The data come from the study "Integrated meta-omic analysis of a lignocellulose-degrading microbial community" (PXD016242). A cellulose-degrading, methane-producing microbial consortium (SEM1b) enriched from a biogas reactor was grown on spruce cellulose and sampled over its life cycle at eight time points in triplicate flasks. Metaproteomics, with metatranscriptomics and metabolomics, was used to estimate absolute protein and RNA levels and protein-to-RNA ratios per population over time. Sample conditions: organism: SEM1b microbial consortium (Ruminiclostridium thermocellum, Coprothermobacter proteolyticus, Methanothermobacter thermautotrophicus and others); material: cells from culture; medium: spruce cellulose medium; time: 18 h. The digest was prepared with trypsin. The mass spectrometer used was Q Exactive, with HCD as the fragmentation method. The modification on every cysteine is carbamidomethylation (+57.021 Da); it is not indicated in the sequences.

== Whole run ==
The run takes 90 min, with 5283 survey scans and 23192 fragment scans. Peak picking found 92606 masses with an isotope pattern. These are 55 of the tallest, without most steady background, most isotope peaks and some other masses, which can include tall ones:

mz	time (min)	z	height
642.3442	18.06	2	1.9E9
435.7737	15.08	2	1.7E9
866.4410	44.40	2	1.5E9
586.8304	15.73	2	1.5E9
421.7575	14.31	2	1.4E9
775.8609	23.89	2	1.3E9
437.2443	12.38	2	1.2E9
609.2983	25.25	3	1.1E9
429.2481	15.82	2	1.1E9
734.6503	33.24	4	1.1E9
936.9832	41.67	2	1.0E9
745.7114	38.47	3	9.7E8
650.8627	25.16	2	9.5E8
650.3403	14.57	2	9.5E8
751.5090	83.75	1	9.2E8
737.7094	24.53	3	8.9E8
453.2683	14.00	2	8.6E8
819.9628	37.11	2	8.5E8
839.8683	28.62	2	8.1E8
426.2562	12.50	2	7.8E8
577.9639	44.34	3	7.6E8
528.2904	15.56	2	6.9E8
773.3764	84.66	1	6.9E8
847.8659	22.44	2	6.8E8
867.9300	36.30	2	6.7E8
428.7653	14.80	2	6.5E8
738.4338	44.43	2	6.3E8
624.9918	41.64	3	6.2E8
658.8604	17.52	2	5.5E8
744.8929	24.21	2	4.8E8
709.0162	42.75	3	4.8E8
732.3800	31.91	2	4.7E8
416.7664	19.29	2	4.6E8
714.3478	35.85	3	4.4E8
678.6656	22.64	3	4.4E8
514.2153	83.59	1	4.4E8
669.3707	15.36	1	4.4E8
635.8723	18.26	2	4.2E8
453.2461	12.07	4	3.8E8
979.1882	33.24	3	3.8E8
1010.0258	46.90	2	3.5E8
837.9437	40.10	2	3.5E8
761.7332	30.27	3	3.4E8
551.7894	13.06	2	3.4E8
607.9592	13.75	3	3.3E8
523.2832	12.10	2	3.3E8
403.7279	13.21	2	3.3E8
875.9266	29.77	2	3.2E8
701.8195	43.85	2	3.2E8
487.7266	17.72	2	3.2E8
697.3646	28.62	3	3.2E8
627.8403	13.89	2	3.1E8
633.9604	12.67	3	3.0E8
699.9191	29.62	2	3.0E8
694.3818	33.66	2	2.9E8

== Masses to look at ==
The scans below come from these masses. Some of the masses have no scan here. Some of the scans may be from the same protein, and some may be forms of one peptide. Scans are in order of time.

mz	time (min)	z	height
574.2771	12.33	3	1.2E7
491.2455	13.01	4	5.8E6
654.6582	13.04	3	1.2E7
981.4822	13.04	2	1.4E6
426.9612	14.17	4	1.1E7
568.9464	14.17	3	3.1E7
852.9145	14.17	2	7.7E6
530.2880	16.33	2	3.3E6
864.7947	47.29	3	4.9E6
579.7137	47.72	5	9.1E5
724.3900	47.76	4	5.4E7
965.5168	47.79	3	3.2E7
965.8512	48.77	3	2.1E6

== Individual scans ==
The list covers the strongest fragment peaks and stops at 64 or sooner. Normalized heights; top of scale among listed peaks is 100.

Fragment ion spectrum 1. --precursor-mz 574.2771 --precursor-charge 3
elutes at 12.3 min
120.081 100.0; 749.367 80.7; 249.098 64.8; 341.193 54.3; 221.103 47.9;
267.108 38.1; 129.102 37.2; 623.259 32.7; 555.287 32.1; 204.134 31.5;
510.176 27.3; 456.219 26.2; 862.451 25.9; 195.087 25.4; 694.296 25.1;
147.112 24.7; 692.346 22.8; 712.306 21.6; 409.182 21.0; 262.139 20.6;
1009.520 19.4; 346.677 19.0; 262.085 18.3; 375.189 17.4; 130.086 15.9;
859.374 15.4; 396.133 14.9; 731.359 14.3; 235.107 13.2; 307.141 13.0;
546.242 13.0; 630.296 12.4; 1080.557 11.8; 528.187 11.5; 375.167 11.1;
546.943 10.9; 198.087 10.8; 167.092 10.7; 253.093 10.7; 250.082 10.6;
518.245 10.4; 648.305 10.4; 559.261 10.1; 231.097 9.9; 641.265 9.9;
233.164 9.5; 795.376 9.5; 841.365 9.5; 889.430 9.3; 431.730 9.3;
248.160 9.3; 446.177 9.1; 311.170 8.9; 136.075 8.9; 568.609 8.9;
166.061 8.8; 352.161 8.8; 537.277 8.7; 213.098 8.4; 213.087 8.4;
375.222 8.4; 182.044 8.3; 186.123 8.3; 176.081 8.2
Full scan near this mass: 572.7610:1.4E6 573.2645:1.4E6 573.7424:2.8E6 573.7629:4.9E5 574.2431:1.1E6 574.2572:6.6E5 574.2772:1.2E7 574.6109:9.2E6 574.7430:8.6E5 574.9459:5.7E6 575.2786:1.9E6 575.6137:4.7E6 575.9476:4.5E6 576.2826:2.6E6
Plausible peptides:
* EHM[Oxidation]NLAFIGHVDHGK, probability 99%
Source protein: Elongation factor 1-alpha (tuf, O27132, Methanothermobacter thermautotrophicus)
What each peak is: F immonium = 120.081 | y1-H2O = 129.102 | y1-NH3 = 130.086 | y1 = 147.112 | internal GH-CO = 167.092 | y2-H2O = 186.123 | internal GH = 195.087 | y2 = 204.134 | b2-H2O = 249.098 | internal DH = 253.093 | internal M[Oxidation]N = 262.085 | b2 = 267.108 | y3 = 341.193 | y6++ = 346.677 | internal HVD = 352.161 | internal M[Oxidation]NL = 375.167 | y7++ = 375.189 | b3-H2O = 396.133 | internal GHVD = 409.182 | y8++ = 431.730 | y4 = 456.219 | b4-H2O = 510.176 | b4 = 528.187 | y5-H2O = 537.277 | y5 = 555.287 | b5-H2O = 623.259 | b5 = 641.265 | b6-CH4SO = 648.305 | y6 = 692.346 | b6-H2O = 694.296 | b6 = 712.306 | y7-H2O = 731.359 | y7 = 749.367 | b7-CH4SO = 795.376 | b7-H2O = 841.365 | b7 = 859.374 | y8 = 862.451 | y9 = 1009.520 | y10 = 1080.557

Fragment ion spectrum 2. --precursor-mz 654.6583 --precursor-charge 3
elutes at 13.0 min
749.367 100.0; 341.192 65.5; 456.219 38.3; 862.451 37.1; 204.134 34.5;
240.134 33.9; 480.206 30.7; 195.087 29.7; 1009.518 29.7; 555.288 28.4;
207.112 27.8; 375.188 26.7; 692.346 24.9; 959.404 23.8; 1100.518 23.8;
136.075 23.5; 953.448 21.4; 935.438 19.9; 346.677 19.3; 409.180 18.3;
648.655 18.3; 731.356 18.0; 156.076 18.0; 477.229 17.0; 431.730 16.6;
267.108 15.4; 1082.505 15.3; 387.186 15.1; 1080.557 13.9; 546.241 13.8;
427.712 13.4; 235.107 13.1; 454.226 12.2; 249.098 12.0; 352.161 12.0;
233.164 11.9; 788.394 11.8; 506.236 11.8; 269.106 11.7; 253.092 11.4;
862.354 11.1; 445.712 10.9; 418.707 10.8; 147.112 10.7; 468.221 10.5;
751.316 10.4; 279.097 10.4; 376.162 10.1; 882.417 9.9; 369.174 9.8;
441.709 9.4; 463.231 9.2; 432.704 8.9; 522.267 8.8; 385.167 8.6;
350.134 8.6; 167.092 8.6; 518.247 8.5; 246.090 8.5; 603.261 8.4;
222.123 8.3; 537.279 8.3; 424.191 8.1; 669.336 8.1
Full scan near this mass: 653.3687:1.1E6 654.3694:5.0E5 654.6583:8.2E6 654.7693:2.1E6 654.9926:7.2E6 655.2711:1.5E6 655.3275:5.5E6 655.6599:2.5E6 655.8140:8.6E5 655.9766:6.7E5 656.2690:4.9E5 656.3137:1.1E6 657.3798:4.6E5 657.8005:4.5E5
Relative to scan 1, this peptide measures about 241.14 Da heavier. Shared peaks include scan 1's y6, y6++, y7, y7++, y8, y8++, y9 and y10. Shifted by that mass: scan 1's b5 to 882.417 (b7 here), b6 to 953.448 (b8 here), b7 to 1100.518 (b9 here).
Plausible peptides:
* EKEHMNLAFIGHVDHGK, probability 99%
Source protein: Elongation factor 1-alpha (tuf, O27132, Methanothermobacter thermautotrophicus)
What each peak is: y1 = 147.112 | internal GH-CO = 167.092 | internal GH = 195.087 | y2 = 204.134 | b2-H2O = 240.134 | internal MN = 246.090 | internal EH-H2O = 249.098 | internal DH = 253.092 | internal EH = 267.108 | internal HM = 269.106 | y3 = 341.192 | y6++ = 346.677 | internal HVD = 352.161 | b3-H2O = 369.174 | y7++ = 375.188 | b6-H2O++ = 376.162 | b6++ = 385.167 | b3 = 387.186 | internal GHVD = 409.180 | y8++ = 431.730 | b7-H2O++ = 432.704 | b7++ = 441.709 | y4 = 456.219 | b8-H2O++ = 468.221 | b8++ = 477.229 | b4-H2O = 506.236 | y5-H2O = 537.279 | y5 = 555.288 | precursor-H2O+++ = 648.655 | y6 = 692.346 | y7-H2O = 731.356 | y7 = 749.367 | b6-H2O = 751.316 | y14++ = 788.394 | y8 = 862.451 | b7 = 882.417 | b8-H2O = 935.438 | b8 = 953.448 | y9 = 1009.518 | y10 = 1080.557 | b9-H2O = 1082.505 | b9 = 1100.518

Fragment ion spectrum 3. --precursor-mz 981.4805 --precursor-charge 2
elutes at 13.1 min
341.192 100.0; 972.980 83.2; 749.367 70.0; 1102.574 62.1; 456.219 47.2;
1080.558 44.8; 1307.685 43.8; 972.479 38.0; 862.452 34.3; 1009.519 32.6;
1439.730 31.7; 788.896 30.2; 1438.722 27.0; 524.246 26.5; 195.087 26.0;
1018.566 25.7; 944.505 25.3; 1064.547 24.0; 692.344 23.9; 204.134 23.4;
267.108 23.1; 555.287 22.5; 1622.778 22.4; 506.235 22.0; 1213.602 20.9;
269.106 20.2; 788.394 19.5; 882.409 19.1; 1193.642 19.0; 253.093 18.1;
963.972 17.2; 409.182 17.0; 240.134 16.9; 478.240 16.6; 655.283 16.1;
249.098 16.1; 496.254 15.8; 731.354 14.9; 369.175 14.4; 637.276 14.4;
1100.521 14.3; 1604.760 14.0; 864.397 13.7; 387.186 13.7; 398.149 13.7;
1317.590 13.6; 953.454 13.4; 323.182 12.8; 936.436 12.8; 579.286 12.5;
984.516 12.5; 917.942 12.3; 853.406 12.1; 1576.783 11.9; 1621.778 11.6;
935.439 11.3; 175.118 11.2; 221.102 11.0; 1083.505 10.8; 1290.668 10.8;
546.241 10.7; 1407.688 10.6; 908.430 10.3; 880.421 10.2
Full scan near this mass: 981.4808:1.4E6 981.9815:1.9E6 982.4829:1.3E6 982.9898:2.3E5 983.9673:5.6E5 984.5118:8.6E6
Same neutral mass as scan 2, in a different charge state and at about the same time. Recurring here: scan 2's y4, y5, y6, y7, y8, y9, y10 and y14++.
Plausible peptides:
* EKEHMNLAFIGHVDHGK, probability 90%
Source protein: Elongation factor 1-alpha (tuf, O27132, Methanothermobacter thermautotrophicus)
What each peak is: internal GH = 195.087 | y2 = 204.134 | b2-H2O = 240.134 | internal EH-H2O = 249.098 | internal DH = 253.093 | internal EH = 267.108 | internal HM = 269.106 | y3-H2O = 323.182 | y3 = 341.192 | b3-H2O = 369.175 | b3 = 387.186 | internal EHM = 398.149 | internal GHVD = 409.182 | y4 = 456.219 | y9-H2O++ = 496.254 | b4-H2O = 506.235 | b4 = 524.246 | y5 = 555.287 | b5-H2O = 637.276 | b5 = 655.283 | y6 = 692.344 | y7-H2O = 731.354 | y7 = 749.367 | y14++ = 788.394 | y14++ M+1 = 788.896 | y8 = 862.452 | b7-H2O = 864.397 | b7 = 882.409 | b16++ = 908.430 | b8-H2O = 935.439 | b8-H2O M+1 = 936.436 | b8 = 953.454 | precursor-H2O++ = 972.479 | precursor-NH3++ = 972.980 | y9 = 1009.519 | y10 = 1080.558 | b9 = 1100.521 | y11 = 1193.642 | b10 = 1213.602 | y12-NH3 = 1290.668 | y12 = 1307.685 | b12 = 1407.688 | y13 = 1438.722 | y13 M+1 = 1439.730 | b14-NH3 = 1604.760 | b14 = 1621.778 | b14 M+1 = 1622.778

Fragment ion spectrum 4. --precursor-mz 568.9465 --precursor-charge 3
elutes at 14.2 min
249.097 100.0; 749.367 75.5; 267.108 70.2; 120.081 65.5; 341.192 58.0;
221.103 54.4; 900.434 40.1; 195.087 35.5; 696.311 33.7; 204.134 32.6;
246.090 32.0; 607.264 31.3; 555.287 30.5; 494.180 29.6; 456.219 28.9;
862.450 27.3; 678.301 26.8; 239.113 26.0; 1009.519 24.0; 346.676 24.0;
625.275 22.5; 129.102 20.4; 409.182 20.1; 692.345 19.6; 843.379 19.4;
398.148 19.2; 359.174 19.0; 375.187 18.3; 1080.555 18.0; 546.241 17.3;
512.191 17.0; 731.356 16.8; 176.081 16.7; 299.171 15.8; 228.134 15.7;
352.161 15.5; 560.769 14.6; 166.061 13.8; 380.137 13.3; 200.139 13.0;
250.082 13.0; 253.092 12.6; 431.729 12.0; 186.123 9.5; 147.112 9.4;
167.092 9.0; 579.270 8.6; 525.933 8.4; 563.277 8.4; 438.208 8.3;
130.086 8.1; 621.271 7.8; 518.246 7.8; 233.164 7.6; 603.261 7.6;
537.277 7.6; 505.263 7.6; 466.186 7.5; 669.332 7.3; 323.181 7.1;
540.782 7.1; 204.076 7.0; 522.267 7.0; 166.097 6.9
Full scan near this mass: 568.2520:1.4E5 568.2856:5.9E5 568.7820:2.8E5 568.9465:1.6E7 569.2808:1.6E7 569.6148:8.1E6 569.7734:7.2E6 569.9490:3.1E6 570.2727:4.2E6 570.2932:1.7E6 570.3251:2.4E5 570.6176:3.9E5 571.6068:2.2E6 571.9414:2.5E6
Compared with scan 1, this peptide measures about 15.99 Da lighter. Shared peaks include scan 1's y6, y6++, y7, y7++, y8, y8++, y9 and y10. Moved by the same mass: scan 1's b4 to 512.191, b5 to 625.275, b6 to 696.311, b7 to 843.379.
Plausible peptides:
* EHMNLAFIGHVDHGK, probability 99%
Source protein: Elongation factor 1-alpha (tuf, O27132, Methanothermobacter thermautotrophicus)
What each peak is: F immonium = 120.081 | y1-H2O = 129.102 | y1-NH3 = 130.086 | y1 = 147.112 | internal GH-CO = 167.092 | y2-H2O = 186.123 | internal GH = 195.087 | internal NL-CO = 200.139 | y2 = 204.134 | internal NL = 228.134 | a2 = 239.113 | internal MN = 246.090 | b2-H2O = 249.097 | internal DH = 253.092 | b2 = 267.108 | internal NLA = 299.171 | y3-H2O = 323.181 | y3 = 341.192 | y6++ = 346.676 | internal HVD = 352.161 | internal MNL = 359.174 | y7++ = 375.187 | b3-H2O = 380.137 | b3 = 398.148 | internal GHVD = 409.182 | y8++ = 431.729 | y4-H2O = 438.208 | y4 = 456.219 | b4-H2O = 494.180 | y9++ = 505.263 | b4 = 512.191 | y14+++ = 525.933 | y5-H2O = 537.277 | y10++ = 540.782 | y5 = 555.287 | b5-H2O = 607.264 | b5 = 625.275 | b6-H2O = 678.301 | y6 = 692.345 | b6 = 696.311 | y7-H2O = 731.356 | y7 = 749.367 | b7 = 843.379 | y8 = 862.450 | y9 = 1009.519 | y10 = 1080.555

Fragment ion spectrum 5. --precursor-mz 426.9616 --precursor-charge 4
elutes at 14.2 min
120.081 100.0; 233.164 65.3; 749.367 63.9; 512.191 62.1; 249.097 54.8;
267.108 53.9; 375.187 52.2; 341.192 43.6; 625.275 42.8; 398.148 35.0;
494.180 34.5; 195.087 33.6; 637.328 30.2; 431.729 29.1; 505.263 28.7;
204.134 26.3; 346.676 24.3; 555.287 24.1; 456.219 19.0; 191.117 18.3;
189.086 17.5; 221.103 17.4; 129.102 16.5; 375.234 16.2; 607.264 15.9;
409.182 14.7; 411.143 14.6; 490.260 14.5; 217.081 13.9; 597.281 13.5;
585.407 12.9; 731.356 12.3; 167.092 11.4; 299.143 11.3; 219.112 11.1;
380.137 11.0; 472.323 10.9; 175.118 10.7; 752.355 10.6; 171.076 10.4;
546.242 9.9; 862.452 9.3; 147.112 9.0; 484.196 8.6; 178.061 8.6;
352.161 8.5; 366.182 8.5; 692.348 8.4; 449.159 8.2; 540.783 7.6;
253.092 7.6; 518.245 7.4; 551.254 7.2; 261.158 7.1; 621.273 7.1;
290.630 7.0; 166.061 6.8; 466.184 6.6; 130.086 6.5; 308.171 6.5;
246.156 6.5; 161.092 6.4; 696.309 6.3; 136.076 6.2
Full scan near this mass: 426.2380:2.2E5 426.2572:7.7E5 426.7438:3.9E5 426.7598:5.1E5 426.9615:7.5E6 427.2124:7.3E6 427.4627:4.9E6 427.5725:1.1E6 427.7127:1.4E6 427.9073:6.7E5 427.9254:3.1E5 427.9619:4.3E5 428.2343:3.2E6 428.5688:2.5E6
The same neutral mass as scan 4, at another charge and at about the same time. Shared peaks include scan 4's y6, y6++, y7, y7++, y8, y8++, y9++ and y10++.
Plausible peptides:
* EHMNLAFIGHVDHGK, probability 99%
Source protein: Elongation factor 1-alpha (tuf, O27132, Methanothermobacter thermautotrophicus)
What each peak is: F immonium = 120.081 | y1-H2O = 129.102 | y1-NH3 = 130.086 | y1 = 147.112 | internal GH-CO = 167.092 | internal AF-CO = 191.117 | internal GH = 195.087 | y2 = 204.134 | internal AF = 219.112 | internal FI-CO = 233.164 | b2-H2O = 249.097 | internal DH = 253.092 | internal FI = 261.158 | b2 = 267.108 | internal IGH = 308.171 | y3 = 341.192 | y6++ = 346.676 | internal HVD = 352.161 | y7-H2O++ = 366.182 | y7++ = 375.187 | b3-H2O = 380.137 | b3 = 398.148 | internal GHVD = 409.182 | y8++ = 431.729 | y4 = 456.219 | a4 = 484.196 | b4-H2O = 494.180 | y9++ = 505.263 | b4 = 512.191 | y10++ = 540.783 | y5 = 555.287 | a5 = 597.281 | b5-H2O = 607.264 | b5 = 625.275 | y6 = 692.348 | b6 = 696.309 | y7-H2O = 731.356 | y7 = 749.367 | y8 = 862.452

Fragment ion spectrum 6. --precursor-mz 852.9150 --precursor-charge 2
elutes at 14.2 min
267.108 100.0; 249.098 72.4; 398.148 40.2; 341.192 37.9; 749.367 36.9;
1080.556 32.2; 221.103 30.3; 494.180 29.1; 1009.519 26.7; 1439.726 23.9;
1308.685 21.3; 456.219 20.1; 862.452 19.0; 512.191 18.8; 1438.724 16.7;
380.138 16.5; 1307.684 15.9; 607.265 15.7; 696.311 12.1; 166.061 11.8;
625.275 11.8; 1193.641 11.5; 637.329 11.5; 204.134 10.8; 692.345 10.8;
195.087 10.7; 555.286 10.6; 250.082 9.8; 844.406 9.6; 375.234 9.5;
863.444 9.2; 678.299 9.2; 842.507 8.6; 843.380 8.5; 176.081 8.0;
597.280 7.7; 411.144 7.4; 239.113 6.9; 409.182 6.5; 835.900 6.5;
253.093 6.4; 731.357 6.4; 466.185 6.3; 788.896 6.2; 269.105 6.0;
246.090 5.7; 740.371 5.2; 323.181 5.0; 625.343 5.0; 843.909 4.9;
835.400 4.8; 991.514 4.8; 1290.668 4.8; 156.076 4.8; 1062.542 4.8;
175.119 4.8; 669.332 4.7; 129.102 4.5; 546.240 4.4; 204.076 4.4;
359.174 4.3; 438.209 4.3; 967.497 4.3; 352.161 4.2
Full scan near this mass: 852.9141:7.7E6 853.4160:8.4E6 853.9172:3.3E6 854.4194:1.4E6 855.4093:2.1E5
The same neutral mass as scan 5, in a different charge state and at about the same time. Shared peaks include that scan's b6, y2, y3, y4, y5, y6, y7 and y8.
Plausible peptides:
* EHMNLAFIGHVDHGK, probability 99%
Source protein: Elongation factor 1-alpha (tuf, O27132, Methanothermobacter thermautotrophicus)
What each peak is: y1-H2O = 129.102 | internal GH = 195.087 | y2 = 204.134 | a2 = 239.113 | internal MN = 246.090 | b2-H2O = 249.098 | internal DH = 253.093 | b2 = 267.108 | internal HM = 269.105 | y3-H2O = 323.181 | y3 = 341.192 | internal HVD = 352.161 | internal MNL = 359.174 | b3-H2O = 380.138 | b3 = 398.148 | internal GHVD = 409.182 | y4-H2O = 438.209 | y4 = 456.219 | b4-H2O = 494.180 | b4 = 512.191 | y5 = 555.286 | a5 = 597.280 | b5-H2O = 607.265 | b5 = 625.275 | b6-H2O = 678.299 | y6 = 692.345 | b6 = 696.311 | y7-H2O = 731.357 | y7 = 749.367 | b7 = 843.380 | precursor-H2O++ = 843.909 | precursor-NH3++ = 844.406 | y8 = 862.452 | y9-H2O = 991.514 | y9 = 1009.519 | y10-H2O = 1062.542 | y10 = 1080.556 | y11 = 1193.641 | y12 = 1307.684 | y12 M+1 = 1308.685 | y13 = 1438.724 | y13 M+1 = 1439.726

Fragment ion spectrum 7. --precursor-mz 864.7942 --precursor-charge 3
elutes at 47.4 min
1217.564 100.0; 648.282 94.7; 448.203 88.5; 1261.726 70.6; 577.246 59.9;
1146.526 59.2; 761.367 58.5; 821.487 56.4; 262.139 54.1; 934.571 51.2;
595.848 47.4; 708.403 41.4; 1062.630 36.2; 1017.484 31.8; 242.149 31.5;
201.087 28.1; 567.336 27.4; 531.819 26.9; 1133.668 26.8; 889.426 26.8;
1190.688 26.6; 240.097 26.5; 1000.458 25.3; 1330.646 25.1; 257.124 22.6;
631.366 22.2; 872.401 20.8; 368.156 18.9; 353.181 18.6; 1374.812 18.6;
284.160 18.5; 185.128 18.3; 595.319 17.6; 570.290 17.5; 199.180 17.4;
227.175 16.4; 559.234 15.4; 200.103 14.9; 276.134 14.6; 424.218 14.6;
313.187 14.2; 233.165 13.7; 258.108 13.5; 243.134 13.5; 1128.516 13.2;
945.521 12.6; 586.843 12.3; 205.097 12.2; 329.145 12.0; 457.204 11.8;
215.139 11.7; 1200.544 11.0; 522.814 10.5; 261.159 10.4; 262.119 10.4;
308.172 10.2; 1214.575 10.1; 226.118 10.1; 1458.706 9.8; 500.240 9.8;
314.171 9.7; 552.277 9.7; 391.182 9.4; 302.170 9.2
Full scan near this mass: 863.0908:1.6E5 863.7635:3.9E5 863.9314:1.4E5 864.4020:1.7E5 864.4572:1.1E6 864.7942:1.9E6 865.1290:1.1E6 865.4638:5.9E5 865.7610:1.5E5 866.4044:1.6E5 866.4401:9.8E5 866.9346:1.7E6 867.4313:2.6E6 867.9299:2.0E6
Plausible peptides:
* STLVGHLLLQAGAIAEQQLAEGEDK with an M+1 precursor, probability 99%
Source protein: Elongation factor 1-alpha (tuf, O27132, Methanothermobacter thermautotrophicus)
What each peak is: internal AI = 185.128 | internal LL-CO = 199.180 | internal QA = 200.103 | internal AE = 201.087 | internal TL = 215.139 | internal LL = 227.175 | internal EQ-H2O = 240.097 | internal LQ = 242.149 | internal QQ = 257.124 | internal EQ = 258.108 | y2 = 262.139 | b3-H2O = 284.160 | b3 = 302.170 | internal GHL = 308.172 | internal LQA = 313.187 | internal IAE = 314.171 | internal AEQ = 329.145 | y3 = 391.182 | y4 = 448.203 | internal AEQQ = 457.204 | y9-H2O++ = 500.240 | b10-H2O++ = 522.814 | b10++ = 531.819 | y5-H2O = 559.234 | b11++ = 567.336 | y5 = 577.246 | b12-H2O++ = 586.843 | b6 = 595.319 | b12++ = 595.848 | b13++ = 631.366 | y6 = 648.282 | b7 = 708.403 | y7 = 761.367 | b8 = 821.487 | y8-NH3 = 872.401 | y8 = 889.426 | b9 = 934.571 | y9-NH3 = 1000.458 | y9 = 1017.484 | b10 = 1062.630 | y10-H2O = 1128.516 | b11 = 1133.668 | y10 = 1146.526 | b12 = 1190.688 | y11-NH3 = 1200.544 | y11 = 1217.564 | b13 = 1261.726 | y12 = 1330.646 | b14 = 1374.812 | y14 = 1458.706

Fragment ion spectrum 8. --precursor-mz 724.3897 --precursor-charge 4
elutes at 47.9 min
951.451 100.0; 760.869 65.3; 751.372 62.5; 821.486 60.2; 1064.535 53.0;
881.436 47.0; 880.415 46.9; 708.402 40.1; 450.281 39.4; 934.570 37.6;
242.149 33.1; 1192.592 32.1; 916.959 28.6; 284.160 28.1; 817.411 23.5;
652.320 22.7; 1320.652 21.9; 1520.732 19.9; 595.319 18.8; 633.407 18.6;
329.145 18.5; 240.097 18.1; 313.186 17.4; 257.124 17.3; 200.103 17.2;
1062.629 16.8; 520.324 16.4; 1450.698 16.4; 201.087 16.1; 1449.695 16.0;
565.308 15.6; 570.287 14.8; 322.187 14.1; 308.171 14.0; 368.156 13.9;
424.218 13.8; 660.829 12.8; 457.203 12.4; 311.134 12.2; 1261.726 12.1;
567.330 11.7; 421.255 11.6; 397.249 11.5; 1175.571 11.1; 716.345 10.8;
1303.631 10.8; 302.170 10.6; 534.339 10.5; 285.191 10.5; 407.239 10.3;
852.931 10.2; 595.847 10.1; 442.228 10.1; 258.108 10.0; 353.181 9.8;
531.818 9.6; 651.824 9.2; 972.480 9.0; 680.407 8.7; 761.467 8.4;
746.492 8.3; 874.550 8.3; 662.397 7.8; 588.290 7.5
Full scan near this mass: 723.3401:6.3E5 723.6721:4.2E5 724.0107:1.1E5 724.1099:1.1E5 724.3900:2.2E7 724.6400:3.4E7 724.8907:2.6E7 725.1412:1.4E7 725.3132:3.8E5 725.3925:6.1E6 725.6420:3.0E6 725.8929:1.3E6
Plausible peptides:
* STLVGHLLLQAGAIAEQQLAEGEDKFR, probability 99%
Source protein: Elongation factor 1-alpha (tuf, O27132, Methanothermobacter thermautotrophicus)
What each peak is: internal QA = 200.103 | internal AE = 201.087 | internal EQ-H2O = 240.097 | internal LQ = 242.149 | internal QQ = 257.124 | internal EQ = 258.108 | b3-H2O = 284.160 | b3 = 302.170 | internal GHL = 308.171 | internal AEQ-H2O = 311.134 | internal LQA = 313.186 | y2 = 322.187 | internal AEQ = 329.145 | internal LVGH = 407.239 | internal GHLL = 421.255 | internal IAEQ = 442.228 | y3 = 450.281 | internal AEQQ = 457.203 | b10++ = 531.818 | y4 = 565.308 | y10-NH3++ = 588.290 | b6 = 595.319 | b12++ = 595.847 | y11-H2O++ = 651.824 | y11-NH3++ = 652.320 | y11++ = 660.829 | a7 = 680.407 | b7 = 708.402 | y12-H2O++ = 716.345 | y6 = 751.372 | y13++ = 760.869 | y14++ = 817.411 | b8 = 821.486 | y15++ = 852.931 | y7 = 880.415 | y16++ = 881.436 | y17++ = 916.959 | b9 = 934.570 | y8 = 951.451 | y18-NH3++ = 972.480 | b10 = 1062.629 | y9 = 1064.535 | y10-NH3 = 1175.571 | y10 = 1192.592 | b13 = 1261.726 | y11-NH3 = 1303.631 | y11 = 1320.652 | y12 = 1449.695 | y12 M+1 = 1450.698 | y13 = 1520.732

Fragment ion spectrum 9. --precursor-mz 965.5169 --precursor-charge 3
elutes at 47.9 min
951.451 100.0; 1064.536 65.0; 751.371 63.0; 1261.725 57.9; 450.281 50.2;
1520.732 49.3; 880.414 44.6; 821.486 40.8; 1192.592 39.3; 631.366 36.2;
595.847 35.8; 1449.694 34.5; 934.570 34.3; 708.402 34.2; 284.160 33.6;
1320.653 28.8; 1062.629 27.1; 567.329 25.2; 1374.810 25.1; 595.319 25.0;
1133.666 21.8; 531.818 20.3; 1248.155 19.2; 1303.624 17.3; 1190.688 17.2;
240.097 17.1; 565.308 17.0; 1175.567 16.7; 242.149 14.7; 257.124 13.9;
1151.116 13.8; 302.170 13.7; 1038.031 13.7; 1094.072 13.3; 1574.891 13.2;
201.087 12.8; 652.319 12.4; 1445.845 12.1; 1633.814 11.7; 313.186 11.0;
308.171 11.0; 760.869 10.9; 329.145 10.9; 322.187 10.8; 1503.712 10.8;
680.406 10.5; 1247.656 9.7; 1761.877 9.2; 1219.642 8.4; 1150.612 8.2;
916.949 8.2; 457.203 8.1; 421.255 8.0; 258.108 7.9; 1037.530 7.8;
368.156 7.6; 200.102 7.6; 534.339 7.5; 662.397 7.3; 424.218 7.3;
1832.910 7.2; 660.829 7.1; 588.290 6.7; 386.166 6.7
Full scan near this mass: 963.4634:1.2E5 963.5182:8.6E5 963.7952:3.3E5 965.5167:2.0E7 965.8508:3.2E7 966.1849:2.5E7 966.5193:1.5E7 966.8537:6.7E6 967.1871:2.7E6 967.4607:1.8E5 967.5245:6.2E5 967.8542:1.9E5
Same neutral mass as scan 8, in a different charge state and at about the same time. The peaks in common include that scan's y8, y9, y10, y11, y11++, y12, y13 and y13++.
Plausible peptides:
* STLVGHLLLQAGAIAEQQLAEGEDKFR, probability 99%
Source protein: Elongation factor 1-alpha (tuf, O27132, Methanothermobacter thermautotrophicus)
What each peak is: internal QA = 200.102 | internal AE = 201.087 | internal EQ-H2O = 240.097 | internal LQ = 242.149 | internal QQ = 257.124 | internal EQ = 258.108 | b3-H2O = 284.160 | b3 = 302.170 | internal GHL = 308.171 | internal LQA = 313.186 | y2 = 322.187 | internal AEQ = 329.145 | internal EQQ-H2O = 368.156 | internal EQQ = 386.166 | internal GHLL = 421.255 | y3 = 450.281 | internal AEQQ = 457.203 | b10++ = 531.818 | y4 = 565.308 | y10-NH3++ = 588.290 | b6 = 595.319 | b12++ = 595.847 | b13++ = 631.366 | y11-NH3++ = 652.319 | y11++ = 660.829 | a7 = 680.406 | b7 = 708.402 | y6 = 751.371 | y13++ = 760.869 | b8 = 821.486 | y7 = 880.414 | b9 = 934.570 | y8 = 951.451 | y19++ = 1037.530 | y19++ M+1 = 1038.031 | b10 = 1062.629 | y9 = 1064.536 | y20++ = 1094.072 | b11 = 1133.666 | y21++ = 1150.612 | y21++ M+1 = 1151.116 | y10-NH3 = 1175.567 | b12 = 1190.688 | y10 = 1192.592 | y23++ = 1247.656 | y23++ M+1 = 1248.155 | b13 = 1261.725 | y11-NH3 = 1303.624 | y11 = 1320.653 | b14 = 1374.810 | b15 = 1445.845 | y12 = 1449.694 | y13-NH3 = 1503.712 | y13 = 1520.732 | b16 = 1574.891 | y14 = 1633.814 | y16 = 1761.877 | y17 = 1832.910

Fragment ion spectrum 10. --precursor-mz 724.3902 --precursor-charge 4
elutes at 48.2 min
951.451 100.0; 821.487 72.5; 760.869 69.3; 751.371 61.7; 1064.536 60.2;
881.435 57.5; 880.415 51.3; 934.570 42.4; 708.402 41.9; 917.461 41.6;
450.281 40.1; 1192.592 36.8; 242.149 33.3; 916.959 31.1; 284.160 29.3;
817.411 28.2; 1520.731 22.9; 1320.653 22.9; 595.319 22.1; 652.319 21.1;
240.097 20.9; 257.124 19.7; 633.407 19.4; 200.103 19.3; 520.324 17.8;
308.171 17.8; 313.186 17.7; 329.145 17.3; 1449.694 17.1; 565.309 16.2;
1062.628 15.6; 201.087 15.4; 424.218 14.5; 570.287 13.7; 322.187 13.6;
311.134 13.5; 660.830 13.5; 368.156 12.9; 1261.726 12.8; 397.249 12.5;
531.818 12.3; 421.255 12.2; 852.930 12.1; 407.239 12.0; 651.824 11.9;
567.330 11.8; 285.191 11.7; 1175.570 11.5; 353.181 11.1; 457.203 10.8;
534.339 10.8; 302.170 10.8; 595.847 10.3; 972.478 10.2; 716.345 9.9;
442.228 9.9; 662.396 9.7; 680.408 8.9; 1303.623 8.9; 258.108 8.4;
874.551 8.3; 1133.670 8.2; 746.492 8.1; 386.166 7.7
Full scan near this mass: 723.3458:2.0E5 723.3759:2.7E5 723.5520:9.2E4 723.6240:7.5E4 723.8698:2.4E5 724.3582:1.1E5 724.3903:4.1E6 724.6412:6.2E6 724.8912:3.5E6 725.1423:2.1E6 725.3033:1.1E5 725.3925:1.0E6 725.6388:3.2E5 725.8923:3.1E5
Same precursor as scan 8 and at about the same time. The peaks in common include that scan's y11++, y12, y13, y13++, y14++, y15++, y16++ and y17++.
Plausible peptides:
* STLVGHLLLQAGAIAEQQLAEGEDKFR, probability 99%
Source protein: Elongation factor 1-alpha (tuf, O27132, Methanothermobacter thermautotrophicus)
What each peak is: internal QA = 200.103 | internal AE = 201.087 | internal EQ-H2O = 240.097 | internal LQ = 242.149 | internal QQ = 257.124 | internal EQ = 258.108 | b3-H2O = 284.160 | b3 = 302.170 | internal GHL = 308.171 | internal AEQ-H2O = 311.134 | internal LQA = 313.186 | y2 = 322.187 | internal AEQ = 329.145 | internal EQQ-H2O = 368.156 | internal EQQ = 386.166 | internal LVGH = 407.239 | internal GHLL = 421.255 | internal IAEQ = 442.228 | y3 = 450.281 | internal AEQQ = 457.203 | b10++ = 531.818 | y4 = 565.309 | b6 = 595.319 | b12++ = 595.847 | y11-H2O++ = 651.824 | y11-NH3++ = 652.319 | y11++ = 660.830 | a7 = 680.408 | b7 = 708.402 | y12-H2O++ = 716.345 | y6 = 751.371 | y13++ = 760.869 | y14++ = 817.411 | b8 = 821.487 | y15++ = 852.930 | y7 = 880.415 | y16++ = 881.435 | y17++ = 916.959 | y17++ M+1 = 917.461 | b9 = 934.570 | y8 = 951.451 | y18-NH3++ = 972.478 | b10 = 1062.628 | y9 = 1064.536 | b11 = 1133.670 | y10-NH3 = 1175.570 | y10 = 1192.592 | b13 = 1261.726 | y11-NH3 = 1303.623 | y11 = 1320.653 | y12 = 1449.694 | y13 = 1520.731

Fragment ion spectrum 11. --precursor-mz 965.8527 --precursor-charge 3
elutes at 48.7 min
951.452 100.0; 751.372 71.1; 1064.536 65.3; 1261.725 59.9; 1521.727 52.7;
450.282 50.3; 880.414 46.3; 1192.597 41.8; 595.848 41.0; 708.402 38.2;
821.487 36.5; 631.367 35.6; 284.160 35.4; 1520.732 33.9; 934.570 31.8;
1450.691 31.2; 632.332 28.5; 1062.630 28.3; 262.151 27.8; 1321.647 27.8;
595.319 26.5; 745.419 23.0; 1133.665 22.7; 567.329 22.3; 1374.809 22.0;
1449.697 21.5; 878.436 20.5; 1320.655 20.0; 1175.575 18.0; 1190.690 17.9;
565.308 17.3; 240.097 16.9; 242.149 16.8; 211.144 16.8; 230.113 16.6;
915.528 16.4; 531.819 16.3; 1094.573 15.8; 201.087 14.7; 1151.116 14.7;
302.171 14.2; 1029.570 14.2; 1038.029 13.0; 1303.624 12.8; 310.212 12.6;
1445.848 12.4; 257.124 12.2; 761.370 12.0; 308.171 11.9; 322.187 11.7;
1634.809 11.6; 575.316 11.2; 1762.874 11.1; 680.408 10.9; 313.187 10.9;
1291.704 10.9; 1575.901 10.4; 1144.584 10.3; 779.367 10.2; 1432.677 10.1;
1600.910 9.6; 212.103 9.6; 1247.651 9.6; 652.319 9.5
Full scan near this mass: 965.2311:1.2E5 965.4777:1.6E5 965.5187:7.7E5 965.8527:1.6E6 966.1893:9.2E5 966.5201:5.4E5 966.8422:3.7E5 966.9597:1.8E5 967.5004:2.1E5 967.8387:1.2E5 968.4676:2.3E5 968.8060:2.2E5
Plausible peptides:
* STLVGHLLLQAGAIAEQQLAEGEDKFR with an M+1 precursor, probability 65%
* STLVGHLLLQAGAIAEQ[Deamidated]QLAEGEDKFR, probability 20%
* something unlisted, probability 15%
The extra dalton could be deamidation or an isotope peak.
Source protein: Elongation factor 1-alpha (tuf, O27132, Methanothermobacter thermautotrophicus)
What each peak is, assuming the first: internal AE = 201.087 | internal LQ = 242.149 | internal QQ = 257.124 | b3-H2O = 284.160 | b3 = 302.171 | internal GHL = 308.171 | internal LQA = 313.187 | y2 = 322.187 | y3 = 450.282 | b10++ = 531.819 | y4 = 565.308 | a6 = 567.329 | b6 = 595.319 | b12++ = 595.848 | b13++ = 631.367 | y11-NH3++ = 652.319 | a7 = 680.408 | b7 = 708.402 | y6 = 751.372 | b8 = 821.487 | y7 = 880.414 | b9 = 934.570 | y8 = 951.452 | b10 = 1062.630 | y9 = 1064.536 | b11 = 1133.665 | y10-NH3 = 1175.575 | b12 = 1190.690 | y10 = 1192.597 | y23++ = 1247.651 | b13 = 1261.725 | y11-NH3 = 1303.624 | y11 = 1320.655 | b14 = 1374.809 | y12-NH3 = 1432.677 | b15 = 1445.848 | y12 = 1449.697 | y12 M+1 = 1450.691 | y13 = 1520.732 | y13 M+1 = 1521.727

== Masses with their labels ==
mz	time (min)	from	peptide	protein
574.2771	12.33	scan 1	EHM[Oxidation]NLAFIGHVDHGK	tuf
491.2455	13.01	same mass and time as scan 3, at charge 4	EKEHMNLAFIGHVDHGK	tuf
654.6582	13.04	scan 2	EKEHMNLAFIGHVDHGK	tuf
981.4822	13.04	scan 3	EKEHMNLAFIGHVDHGK	tuf
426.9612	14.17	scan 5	EHMNLAFIGHVDHGK	tuf
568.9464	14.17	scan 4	EHMNLAFIGHVDHGK	tuf
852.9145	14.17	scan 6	EHMNLAFIGHVDHGK	tuf
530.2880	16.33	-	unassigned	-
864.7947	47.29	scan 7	STLVGHLLLQAGAIAEQQLAEGEDK with an M+1 precursor	tuf
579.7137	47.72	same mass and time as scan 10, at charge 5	STLVGHLLLQAGAIAEQQLAEGEDKFR	tuf
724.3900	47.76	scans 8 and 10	STLVGHLLLQAGAIAEQQLAEGEDKFR	tuf
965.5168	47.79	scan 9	STLVGHLLLQAGAIAEQQLAEGEDKFR	tuf
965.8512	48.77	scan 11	STLVGHLLLQAGAIAEQQLAEGEDKFR with an M+1 precursor (uncertain)	tuf

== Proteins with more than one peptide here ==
- Scans 1, 2, 3, 4, 5, 6, 7, 8, 9, 10 and 11: 4 peptides of Elongation factor 1-alpha (tuf, O27132, Methanothermobacter thermautotrophicus). These scans cover residues 4-47 of its 413 residues.